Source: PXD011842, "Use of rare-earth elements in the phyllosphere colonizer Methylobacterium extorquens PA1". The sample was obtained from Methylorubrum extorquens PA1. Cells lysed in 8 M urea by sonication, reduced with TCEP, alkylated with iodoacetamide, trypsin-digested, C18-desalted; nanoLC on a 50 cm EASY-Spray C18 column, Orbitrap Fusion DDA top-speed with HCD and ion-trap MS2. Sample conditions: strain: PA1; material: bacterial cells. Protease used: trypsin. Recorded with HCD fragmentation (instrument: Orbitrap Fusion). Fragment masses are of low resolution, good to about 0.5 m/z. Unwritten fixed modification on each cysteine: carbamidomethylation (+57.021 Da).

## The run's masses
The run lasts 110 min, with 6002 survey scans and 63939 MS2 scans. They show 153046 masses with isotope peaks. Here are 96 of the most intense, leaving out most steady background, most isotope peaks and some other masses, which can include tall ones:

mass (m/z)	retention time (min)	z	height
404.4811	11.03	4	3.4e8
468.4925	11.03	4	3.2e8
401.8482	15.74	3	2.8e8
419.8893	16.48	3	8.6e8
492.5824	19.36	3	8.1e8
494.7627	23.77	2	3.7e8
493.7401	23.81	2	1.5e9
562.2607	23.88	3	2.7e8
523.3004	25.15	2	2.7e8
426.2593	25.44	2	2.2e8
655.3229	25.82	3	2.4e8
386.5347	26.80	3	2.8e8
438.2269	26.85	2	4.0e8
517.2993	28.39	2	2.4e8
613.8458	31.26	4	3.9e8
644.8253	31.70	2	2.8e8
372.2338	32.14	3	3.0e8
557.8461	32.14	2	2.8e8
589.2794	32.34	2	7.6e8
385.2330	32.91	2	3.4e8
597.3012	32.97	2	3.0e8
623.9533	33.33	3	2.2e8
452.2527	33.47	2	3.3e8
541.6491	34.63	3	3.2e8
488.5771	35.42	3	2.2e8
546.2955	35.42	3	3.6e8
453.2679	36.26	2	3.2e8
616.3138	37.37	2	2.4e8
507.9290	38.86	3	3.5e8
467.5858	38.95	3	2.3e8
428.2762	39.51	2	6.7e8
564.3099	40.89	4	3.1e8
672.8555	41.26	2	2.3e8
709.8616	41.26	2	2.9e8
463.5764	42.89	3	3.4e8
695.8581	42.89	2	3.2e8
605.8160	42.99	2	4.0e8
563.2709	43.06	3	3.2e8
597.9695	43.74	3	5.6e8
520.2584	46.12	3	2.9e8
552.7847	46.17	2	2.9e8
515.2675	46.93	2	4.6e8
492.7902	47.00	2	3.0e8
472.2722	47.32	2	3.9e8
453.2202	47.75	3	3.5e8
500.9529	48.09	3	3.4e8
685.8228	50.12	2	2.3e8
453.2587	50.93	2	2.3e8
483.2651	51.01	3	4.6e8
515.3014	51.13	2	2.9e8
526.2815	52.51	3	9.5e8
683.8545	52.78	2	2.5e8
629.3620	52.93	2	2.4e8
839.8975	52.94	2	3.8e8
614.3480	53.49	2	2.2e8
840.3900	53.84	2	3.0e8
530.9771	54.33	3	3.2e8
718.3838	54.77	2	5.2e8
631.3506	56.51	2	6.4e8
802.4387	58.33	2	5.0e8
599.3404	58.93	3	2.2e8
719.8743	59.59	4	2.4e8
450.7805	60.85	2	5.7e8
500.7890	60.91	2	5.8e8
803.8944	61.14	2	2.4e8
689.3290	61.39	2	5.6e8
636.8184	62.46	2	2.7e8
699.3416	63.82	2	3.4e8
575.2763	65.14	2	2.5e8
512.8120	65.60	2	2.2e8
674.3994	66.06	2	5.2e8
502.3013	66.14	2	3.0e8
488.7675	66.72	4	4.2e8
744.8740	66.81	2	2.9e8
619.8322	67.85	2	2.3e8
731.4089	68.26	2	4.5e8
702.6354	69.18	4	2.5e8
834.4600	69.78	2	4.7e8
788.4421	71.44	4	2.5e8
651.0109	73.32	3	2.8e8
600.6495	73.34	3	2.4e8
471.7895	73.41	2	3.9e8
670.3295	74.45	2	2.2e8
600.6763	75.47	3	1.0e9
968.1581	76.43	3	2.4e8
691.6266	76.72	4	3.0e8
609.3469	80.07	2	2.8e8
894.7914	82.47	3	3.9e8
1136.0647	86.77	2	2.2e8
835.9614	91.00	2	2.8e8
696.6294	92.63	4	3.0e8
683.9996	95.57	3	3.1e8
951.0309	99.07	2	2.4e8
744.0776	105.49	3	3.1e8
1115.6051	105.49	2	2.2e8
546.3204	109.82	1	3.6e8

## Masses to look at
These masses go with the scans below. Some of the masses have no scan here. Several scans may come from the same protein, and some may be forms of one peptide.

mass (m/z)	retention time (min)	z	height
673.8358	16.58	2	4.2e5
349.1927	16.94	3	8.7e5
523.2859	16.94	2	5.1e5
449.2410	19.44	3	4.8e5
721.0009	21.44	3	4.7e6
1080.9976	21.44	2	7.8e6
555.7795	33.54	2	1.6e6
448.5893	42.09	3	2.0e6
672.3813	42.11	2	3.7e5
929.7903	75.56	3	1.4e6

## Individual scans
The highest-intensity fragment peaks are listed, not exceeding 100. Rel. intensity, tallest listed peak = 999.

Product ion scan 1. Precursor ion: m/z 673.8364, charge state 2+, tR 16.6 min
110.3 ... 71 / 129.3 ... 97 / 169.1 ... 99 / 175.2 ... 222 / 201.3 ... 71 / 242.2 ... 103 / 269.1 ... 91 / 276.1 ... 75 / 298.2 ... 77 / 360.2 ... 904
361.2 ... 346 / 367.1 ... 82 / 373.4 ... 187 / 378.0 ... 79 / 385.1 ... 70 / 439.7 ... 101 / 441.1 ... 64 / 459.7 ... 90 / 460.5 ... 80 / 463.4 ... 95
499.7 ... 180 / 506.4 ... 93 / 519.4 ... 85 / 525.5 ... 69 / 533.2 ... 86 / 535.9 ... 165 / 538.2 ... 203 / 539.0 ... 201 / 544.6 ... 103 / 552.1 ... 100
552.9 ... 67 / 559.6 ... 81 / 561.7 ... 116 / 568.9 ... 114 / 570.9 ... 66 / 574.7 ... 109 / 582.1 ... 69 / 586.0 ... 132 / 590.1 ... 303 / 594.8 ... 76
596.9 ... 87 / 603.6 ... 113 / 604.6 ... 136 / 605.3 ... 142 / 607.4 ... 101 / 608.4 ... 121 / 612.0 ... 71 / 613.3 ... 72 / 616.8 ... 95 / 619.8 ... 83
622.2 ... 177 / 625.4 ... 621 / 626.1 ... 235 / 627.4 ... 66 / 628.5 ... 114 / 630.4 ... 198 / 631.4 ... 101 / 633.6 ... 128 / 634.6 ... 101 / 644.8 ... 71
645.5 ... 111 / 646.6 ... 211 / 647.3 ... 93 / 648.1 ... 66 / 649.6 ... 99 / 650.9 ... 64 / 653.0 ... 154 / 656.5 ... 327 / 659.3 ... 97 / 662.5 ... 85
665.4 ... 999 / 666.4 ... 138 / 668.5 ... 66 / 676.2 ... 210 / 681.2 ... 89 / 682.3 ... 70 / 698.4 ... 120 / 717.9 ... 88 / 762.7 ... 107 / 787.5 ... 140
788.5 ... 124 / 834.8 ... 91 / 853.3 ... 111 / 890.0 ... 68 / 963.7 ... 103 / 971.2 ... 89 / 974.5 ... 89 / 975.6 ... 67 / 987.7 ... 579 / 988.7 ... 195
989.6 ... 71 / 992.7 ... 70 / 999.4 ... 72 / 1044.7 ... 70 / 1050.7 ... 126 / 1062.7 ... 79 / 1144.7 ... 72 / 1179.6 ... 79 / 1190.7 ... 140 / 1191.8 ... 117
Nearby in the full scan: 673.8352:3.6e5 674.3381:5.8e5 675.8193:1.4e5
Sequences that fit:
1) REVEALSSDGQR, probability 98%
Peak identities:
m/z 129.3: a1
m/z 175.2: y1
m/z 269.1: b2-NH3
m/z 360.2: y3
m/z 367.1: b3-H2O
m/z 649.6: y6
m/z 698.4: b6
m/z 987.7: b9
m/z 988.7: b9 M+1
m/z 1144.7: a11
m/z 1190.7: y11
m/z 1191.8: y11 M+1

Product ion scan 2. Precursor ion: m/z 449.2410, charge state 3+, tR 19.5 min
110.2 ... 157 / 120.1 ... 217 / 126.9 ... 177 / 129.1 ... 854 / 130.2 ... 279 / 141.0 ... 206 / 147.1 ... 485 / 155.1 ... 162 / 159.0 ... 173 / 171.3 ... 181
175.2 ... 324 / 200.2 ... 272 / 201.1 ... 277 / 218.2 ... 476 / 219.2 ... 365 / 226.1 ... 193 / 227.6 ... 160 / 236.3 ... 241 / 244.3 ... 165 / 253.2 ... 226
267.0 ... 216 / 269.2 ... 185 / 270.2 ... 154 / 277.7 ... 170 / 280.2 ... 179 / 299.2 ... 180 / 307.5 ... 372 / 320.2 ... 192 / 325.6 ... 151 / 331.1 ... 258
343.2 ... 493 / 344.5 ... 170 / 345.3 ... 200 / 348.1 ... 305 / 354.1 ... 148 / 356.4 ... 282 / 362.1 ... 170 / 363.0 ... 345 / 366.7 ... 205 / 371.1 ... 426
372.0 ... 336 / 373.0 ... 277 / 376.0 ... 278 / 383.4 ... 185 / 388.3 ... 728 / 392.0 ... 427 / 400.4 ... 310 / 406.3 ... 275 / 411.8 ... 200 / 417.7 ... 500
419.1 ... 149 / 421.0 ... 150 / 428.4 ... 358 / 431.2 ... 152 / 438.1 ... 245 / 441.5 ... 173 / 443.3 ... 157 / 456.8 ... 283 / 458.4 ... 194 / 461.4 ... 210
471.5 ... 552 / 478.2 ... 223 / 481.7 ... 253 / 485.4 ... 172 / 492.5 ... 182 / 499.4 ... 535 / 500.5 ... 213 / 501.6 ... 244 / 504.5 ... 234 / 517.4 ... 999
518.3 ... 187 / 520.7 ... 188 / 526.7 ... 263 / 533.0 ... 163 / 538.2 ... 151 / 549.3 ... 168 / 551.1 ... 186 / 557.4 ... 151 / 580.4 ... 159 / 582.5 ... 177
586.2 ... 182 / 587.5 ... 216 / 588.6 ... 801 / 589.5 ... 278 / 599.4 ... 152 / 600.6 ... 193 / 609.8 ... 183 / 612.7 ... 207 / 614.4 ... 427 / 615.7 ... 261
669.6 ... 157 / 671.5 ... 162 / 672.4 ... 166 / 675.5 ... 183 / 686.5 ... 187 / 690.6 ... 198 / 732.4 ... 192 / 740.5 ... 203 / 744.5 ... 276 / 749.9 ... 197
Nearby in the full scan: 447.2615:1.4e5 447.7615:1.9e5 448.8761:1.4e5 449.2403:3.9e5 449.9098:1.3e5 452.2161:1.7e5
Sequences that fit:
1) IRSAADGSAEGLAK, probability 99%
Peak identities:
m/z 147.1: y1
m/z 200.2: y2-H2O
m/z 218.2: y2
m/z 253.2: b2-NH3
m/z 388.3: y4
m/z 428.4: b4
m/z 499.4: b5
m/z 500.5: b5 M+1
m/z 517.4: y5
m/z 518.3: y5 M+1
m/z 588.6: y6
m/z 589.5: y6 M+1
m/z 614.4: b6
m/z 671.5: b7
m/z 675.5: y7
m/z 732.4: y8

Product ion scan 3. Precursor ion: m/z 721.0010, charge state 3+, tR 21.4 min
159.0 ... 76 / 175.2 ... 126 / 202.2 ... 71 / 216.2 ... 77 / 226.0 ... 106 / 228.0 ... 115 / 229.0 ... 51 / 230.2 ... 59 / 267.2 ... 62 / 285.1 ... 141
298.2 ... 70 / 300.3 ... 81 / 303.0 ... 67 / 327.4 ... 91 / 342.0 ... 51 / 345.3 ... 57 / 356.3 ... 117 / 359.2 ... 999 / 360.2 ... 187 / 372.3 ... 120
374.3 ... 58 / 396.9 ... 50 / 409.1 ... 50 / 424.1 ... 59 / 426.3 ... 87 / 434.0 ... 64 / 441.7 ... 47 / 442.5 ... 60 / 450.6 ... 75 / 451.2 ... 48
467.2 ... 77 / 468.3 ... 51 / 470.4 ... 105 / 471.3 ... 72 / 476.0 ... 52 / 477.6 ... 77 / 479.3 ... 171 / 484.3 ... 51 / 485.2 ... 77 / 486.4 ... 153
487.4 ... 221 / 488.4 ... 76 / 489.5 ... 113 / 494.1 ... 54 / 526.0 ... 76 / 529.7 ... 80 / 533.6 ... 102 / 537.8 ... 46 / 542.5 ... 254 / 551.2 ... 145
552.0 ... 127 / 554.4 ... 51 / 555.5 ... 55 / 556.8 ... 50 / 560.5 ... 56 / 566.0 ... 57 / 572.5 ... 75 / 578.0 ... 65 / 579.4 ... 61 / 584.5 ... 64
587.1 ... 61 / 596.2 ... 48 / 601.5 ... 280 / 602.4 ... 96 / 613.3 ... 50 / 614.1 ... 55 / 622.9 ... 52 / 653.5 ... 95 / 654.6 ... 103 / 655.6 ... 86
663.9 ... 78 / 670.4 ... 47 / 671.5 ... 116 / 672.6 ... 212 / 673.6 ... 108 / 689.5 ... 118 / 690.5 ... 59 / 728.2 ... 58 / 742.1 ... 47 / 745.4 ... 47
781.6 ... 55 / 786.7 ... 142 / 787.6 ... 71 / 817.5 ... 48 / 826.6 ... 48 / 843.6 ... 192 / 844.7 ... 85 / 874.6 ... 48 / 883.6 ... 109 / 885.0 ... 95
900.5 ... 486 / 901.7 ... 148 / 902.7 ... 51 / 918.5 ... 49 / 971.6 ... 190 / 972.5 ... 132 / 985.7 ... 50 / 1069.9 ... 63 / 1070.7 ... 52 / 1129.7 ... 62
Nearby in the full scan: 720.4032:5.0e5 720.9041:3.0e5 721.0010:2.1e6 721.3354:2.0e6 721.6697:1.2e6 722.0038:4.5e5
Sequences that fit:
1) GSTGADTVQTNSAAGGNANQPSR, probability 99%
Peak identities:
m/z 175.2: y1
m/z 356.3: b5-H2O
m/z 359.2: y3
m/z 360.2: y3 M+1
m/z 374.3: b5
m/z 470.4: y4-NH3
m/z 486.4: y10++
m/z 487.4: y4
m/z 488.4: y4 M+1
m/z 489.5: b6
m/z 601.5: y5
m/z 602.4: y5 M+1
m/z 671.5: b8-H2O
m/z 672.6: y6
m/z 673.6: y6 M+1
m/z 689.5: b8
m/z 690.5: b8 M+1
m/z 786.7: y7 or y16++
m/z 817.5: b9
m/z 843.6: y8
m/z 844.7: y8 M+1
m/z 883.6: y9-NH3
m/z 900.5: y9
m/z 901.7: y9 M+1
m/z 918.5: b10
m/z 971.6: y10
m/z 972.5: y10 M+1
m/z 1129.7: y12

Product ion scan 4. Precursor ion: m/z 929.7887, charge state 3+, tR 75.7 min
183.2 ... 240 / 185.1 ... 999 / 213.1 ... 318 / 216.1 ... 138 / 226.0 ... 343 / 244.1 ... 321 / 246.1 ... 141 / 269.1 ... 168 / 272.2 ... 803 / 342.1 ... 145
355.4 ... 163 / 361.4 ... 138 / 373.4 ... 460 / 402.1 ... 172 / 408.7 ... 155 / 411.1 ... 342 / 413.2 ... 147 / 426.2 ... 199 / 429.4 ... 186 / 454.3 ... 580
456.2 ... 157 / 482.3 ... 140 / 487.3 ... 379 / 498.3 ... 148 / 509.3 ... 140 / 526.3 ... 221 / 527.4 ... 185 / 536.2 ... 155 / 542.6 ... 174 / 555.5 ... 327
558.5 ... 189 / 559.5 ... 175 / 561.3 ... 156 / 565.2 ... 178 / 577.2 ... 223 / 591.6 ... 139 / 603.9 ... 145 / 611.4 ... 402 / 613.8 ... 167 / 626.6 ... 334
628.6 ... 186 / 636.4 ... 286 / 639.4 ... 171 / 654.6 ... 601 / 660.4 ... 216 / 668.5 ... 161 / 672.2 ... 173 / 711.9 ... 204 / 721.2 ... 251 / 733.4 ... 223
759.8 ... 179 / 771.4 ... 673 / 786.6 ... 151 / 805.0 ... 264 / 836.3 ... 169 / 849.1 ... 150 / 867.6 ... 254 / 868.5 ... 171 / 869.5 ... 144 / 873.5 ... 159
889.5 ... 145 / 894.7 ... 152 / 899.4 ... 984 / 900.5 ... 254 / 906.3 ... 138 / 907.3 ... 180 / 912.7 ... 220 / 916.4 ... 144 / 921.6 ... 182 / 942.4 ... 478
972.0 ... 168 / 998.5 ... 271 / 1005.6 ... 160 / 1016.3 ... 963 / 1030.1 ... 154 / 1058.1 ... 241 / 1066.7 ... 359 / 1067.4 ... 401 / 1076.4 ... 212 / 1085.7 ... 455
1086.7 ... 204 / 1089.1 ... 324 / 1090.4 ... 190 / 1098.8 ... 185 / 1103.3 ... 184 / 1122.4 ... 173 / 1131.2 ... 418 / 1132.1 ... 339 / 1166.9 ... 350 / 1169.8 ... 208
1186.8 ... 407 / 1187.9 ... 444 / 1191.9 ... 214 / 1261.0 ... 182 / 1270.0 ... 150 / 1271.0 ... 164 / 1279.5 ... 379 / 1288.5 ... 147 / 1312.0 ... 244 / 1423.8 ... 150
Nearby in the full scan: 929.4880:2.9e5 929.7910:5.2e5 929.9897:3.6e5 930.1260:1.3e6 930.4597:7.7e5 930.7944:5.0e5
Sequences that fit:
1) VIENAETFSTALANSSGDIQAGLHDAR, probability 99%
Peak identities:
m/z 185.1: a2
m/z 213.1: b2
m/z 246.1: y2
m/z 342.1: b3
m/z 456.2: b4
m/z 498.3: y4
m/z 509.3: b5-H2O
m/z 611.4: y5
m/z 668.5: y6
m/z 867.6: y8
m/z 868.5: y8 M+1
m/z 899.4: y18++
m/z 942.4: y19++
m/z 1016.3: y20++
m/z 1066.7: y21++
m/z 1089.1: b22++
m/z 1131.2: y22++
m/z 1166.9: y23++

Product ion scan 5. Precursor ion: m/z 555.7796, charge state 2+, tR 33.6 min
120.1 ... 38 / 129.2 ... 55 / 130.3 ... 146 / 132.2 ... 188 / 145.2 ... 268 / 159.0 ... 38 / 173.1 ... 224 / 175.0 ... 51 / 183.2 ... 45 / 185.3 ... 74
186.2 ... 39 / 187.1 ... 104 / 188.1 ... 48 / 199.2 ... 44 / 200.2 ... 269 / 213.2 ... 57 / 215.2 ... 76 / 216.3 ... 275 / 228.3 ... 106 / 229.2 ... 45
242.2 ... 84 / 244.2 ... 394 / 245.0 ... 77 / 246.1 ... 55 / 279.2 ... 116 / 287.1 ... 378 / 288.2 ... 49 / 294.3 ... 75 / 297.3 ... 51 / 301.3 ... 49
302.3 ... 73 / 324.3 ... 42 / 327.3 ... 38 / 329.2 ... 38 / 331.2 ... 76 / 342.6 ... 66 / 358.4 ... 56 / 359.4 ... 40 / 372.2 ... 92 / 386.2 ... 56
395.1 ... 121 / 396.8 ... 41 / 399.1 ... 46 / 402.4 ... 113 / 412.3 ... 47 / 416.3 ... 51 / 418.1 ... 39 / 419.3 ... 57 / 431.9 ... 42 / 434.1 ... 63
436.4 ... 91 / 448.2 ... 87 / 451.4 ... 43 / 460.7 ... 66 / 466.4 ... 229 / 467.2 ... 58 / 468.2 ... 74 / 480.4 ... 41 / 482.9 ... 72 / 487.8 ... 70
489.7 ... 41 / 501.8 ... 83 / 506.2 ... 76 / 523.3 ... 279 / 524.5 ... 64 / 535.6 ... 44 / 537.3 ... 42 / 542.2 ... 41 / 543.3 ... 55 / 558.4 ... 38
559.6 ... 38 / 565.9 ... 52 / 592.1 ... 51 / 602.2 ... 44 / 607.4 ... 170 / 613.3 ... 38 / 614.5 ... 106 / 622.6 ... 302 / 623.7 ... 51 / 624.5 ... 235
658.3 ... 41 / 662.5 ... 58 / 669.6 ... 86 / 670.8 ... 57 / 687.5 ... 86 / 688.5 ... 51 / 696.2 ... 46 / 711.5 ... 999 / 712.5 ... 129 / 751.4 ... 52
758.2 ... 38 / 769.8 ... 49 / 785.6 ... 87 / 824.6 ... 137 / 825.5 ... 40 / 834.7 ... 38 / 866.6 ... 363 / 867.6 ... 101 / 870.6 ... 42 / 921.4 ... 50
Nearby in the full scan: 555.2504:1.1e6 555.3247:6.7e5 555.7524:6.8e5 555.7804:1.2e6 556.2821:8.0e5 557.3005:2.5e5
Sequences that fit:
1) TANISTSFNR, probability 99%
Peak identities:
m/z 120.1: Imm-F
m/z 145.2: a2
m/z 173.1: b2
m/z 287.1: b3
m/z 372.2: a4
m/z 436.4: y3
m/z 523.3: y4
m/z 524.5: y4 M+1
m/z 607.4: y5-NH3
m/z 624.5: y5
m/z 658.3: b7-NH3
m/z 711.5: y6
m/z 712.5: y6 M+1
m/z 824.6: y7
m/z 825.5: y7 M+1

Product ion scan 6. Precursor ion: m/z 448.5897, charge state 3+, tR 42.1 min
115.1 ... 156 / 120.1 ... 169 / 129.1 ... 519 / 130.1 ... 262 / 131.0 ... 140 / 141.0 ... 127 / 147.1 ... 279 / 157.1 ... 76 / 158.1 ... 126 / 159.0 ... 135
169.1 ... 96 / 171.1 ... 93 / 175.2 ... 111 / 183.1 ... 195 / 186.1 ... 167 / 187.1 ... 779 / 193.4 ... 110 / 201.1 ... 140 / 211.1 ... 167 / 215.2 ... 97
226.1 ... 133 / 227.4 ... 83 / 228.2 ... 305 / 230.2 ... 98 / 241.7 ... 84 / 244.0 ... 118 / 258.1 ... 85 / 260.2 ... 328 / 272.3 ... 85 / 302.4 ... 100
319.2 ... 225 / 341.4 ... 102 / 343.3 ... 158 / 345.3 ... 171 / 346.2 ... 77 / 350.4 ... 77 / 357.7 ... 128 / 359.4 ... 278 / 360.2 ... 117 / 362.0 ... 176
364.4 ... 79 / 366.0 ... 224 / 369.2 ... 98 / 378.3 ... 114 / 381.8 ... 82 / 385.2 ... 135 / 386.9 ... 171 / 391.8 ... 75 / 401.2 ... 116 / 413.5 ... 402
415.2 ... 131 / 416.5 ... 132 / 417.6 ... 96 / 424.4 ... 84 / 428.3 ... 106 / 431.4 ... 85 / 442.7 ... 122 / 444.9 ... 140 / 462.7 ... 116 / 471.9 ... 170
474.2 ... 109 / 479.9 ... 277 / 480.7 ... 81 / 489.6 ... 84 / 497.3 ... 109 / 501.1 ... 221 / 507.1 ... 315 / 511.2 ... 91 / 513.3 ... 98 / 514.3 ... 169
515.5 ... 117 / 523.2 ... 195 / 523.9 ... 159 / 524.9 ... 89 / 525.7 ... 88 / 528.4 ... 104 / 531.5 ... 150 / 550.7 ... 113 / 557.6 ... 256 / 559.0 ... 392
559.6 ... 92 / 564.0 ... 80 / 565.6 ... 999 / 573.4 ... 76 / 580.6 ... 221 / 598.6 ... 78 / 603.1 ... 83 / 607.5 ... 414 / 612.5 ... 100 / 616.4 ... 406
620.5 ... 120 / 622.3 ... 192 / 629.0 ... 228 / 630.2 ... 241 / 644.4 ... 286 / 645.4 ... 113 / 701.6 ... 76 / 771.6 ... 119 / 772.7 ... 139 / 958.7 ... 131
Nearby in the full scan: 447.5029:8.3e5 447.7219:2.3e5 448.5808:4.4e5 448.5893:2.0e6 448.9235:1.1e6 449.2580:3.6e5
Sequences that fit:
1) LNASADKIDGVLK, probability 99%
Peak identities:
m/z 129.1: y1-H2O
m/z 147.1: y1
m/z 228.2: b2
m/z 260.2: y2
m/z 359.4: y3
m/z 386.9: y7++
m/z 479.9: y9++
m/z 513.3: y5-H2O
m/z 559.0: y11++
m/z 644.4: y6
m/z 645.4: y6 M+1

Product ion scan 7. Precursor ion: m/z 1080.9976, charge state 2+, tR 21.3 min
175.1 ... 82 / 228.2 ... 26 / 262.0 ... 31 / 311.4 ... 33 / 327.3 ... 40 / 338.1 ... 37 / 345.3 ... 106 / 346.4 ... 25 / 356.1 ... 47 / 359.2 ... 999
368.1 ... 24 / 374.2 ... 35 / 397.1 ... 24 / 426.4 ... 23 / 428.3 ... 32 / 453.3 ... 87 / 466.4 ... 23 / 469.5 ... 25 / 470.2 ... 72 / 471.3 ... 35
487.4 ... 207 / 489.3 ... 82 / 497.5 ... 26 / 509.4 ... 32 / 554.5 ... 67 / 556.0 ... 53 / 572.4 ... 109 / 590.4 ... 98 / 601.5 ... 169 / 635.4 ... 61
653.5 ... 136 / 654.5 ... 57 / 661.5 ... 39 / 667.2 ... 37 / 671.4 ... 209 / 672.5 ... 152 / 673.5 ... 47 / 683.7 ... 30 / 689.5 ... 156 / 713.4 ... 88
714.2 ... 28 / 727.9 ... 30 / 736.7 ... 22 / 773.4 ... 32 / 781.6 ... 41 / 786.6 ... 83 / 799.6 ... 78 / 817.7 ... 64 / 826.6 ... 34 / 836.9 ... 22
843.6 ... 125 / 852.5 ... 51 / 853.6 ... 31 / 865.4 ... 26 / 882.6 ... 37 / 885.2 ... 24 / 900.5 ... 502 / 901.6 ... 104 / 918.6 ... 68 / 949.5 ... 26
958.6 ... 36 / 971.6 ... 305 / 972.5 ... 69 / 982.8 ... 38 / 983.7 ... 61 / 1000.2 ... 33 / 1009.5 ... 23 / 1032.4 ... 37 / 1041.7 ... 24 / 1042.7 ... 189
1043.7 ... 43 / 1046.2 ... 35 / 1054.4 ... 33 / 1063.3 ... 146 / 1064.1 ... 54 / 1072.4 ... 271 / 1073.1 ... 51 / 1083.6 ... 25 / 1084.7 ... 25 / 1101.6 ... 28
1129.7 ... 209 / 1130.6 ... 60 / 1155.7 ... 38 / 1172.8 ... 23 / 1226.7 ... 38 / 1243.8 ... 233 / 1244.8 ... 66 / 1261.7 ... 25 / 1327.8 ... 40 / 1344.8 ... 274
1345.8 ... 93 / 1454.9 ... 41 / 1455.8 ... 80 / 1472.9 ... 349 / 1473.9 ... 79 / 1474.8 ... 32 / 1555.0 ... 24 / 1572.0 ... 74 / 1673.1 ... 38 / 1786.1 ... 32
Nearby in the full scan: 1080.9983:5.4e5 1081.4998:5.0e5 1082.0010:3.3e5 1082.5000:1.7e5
Same neutral mass as scan 3, in a different charge state and at about the same time. Recurring here: scan 3's y1, y3, y4, y5, y6, y8, y10 and y12.
Sequences that fit:
1) GSTGADTVQTNSAAGGNANQPSR, probability 99%
Peak identities:
m/z 175.1: y1
m/z 228.2: b3-H2O
m/z 359.2: y3
m/z 374.2: b5
m/z 469.5: y4-H2O
m/z 487.4: y4
m/z 489.3: b6
m/z 572.4: b7-H2O
m/z 590.4: b7
m/z 601.5: y5
m/z 661.5: a8
m/z 671.4: b8-H2O
m/z 672.5: y6
m/z 673.5: y6 M+1
m/z 689.5: b8
m/z 786.6: y7
m/z 799.6: b9-H2O
m/z 817.7: b9
m/z 826.6: y8-NH3
m/z 843.6: y8
m/z 882.6: y9-H2O
m/z 900.5: y9 or b10-H2O
m/z 918.6: b10
m/z 958.6: y20++
m/z 971.6: y10
m/z 972.5: y10 M+1
m/z 1042.7: y11
m/z 1043.7: y11 M+1
m/z 1072.4: parent-H2O++
m/z 1101.6: b12-H2O
m/z 1129.7: y12
m/z 1130.6: y12 M+1
m/z 1172.8: b13-H2O
m/z 1226.7: y13-NH3
m/z 1243.8: y13
m/z 1261.7: b14
m/z 1327.8: y14-NH3
m/z 1344.8: y14
m/z 1345.8: y14 M+1
m/z 1454.9: y15-H2O
m/z 1455.8: y15-NH3
m/z 1472.9: y15
m/z 1473.9: y15 M+1
m/z 1555.0: y16-NH3
m/z 1572.0: y16
m/z 1673.1: y17

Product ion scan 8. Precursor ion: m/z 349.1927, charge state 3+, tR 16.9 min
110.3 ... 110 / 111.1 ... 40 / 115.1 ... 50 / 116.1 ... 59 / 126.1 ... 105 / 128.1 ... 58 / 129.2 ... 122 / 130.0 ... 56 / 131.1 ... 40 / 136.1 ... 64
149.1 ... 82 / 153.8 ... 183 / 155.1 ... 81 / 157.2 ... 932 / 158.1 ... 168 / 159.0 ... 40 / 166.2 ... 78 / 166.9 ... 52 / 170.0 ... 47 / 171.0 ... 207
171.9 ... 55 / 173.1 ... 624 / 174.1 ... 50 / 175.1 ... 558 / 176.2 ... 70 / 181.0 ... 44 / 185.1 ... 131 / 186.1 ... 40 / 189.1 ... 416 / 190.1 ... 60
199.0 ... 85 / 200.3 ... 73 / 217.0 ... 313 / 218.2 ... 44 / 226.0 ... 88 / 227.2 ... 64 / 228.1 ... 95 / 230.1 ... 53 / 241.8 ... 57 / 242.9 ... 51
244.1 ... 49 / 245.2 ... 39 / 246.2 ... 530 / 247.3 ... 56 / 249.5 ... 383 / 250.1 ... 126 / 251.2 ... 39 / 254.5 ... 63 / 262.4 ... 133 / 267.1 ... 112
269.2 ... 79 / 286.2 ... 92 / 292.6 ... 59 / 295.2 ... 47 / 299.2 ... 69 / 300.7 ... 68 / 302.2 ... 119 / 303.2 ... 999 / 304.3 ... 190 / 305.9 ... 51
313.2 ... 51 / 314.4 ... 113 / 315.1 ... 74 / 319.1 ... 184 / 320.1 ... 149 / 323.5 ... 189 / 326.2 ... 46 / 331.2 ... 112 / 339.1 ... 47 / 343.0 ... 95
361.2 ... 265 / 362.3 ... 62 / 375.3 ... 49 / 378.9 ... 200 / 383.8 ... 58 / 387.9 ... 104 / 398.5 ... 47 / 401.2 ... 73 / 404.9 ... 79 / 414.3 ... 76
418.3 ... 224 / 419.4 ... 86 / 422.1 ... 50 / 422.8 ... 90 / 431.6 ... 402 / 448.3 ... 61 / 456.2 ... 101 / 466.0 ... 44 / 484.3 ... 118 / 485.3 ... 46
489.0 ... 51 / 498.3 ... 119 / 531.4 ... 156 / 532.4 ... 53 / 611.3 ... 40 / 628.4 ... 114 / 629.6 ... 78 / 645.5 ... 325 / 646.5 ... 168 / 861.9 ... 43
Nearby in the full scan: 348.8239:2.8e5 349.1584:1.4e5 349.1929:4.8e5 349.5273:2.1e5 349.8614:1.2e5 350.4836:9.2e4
Sequences that fit:
1) ALSENLDKR, probability 99%
Peak identities:
m/z 157.2: a2 or y1-H2O
m/z 175.1: y1
m/z 185.1: b2
m/z 286.2: y2-NH3
m/z 303.2: y2
m/z 323.5: y5++
m/z 387.9: y6++
m/z 418.3: y3
m/z 419.4: y3 M+1
m/z 431.6: y7++
m/z 531.4: y4
m/z 532.4: y4 M+1
m/z 628.4: b6
m/z 645.5: y5
m/z 646.5: y5 M+1

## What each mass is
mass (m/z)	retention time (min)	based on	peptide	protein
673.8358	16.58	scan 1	REVEALSSDGQR	MCE family protein (A0A1P8QK54)
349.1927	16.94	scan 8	ALSENLDKR	MCE family protein (A0A1P8QK54)
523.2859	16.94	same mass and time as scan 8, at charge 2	ALSENLDKR	MCE family protein (A0A1P8QK54)
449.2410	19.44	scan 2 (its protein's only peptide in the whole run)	IRSAADGSAEGLAK	NUDIX hydrolase (A0AAX3WD44) (rests on one peptide)
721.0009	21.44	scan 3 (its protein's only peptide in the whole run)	GSTGADTVQTNSAAGGNANQPSR	Lipoprotein (A0A1S1P8N2) (rests on one peptide)
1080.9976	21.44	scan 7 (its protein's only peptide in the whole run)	GSTGADTVQTNSAAGGNANQPSR	Lipoprotein (A0A1S1P8N2) (rests on one peptide)
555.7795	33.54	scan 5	TANISTSFNR	MCE family protein (A0A1P8QK54)
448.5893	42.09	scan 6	LNASADKIDGVLK	MCE family protein (A0A1P8QK54)
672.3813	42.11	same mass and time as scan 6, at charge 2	LNASADKIDGVLK	MCE family protein (A0A1P8QK54)
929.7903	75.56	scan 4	VIENAETFSTALANSSGDIQAGLHDAR	MCE family protein (A0A1P8QK54)

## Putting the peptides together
- Scans 1, 4, 5, 6 and 8: 5 peptides of MCE family protein (KEC54_04460, A0A1P8QK54, Methylorubrum extorquens). These scans cover residues 209-235, 241-253, 290-308 and 315-326 of its 360 residues.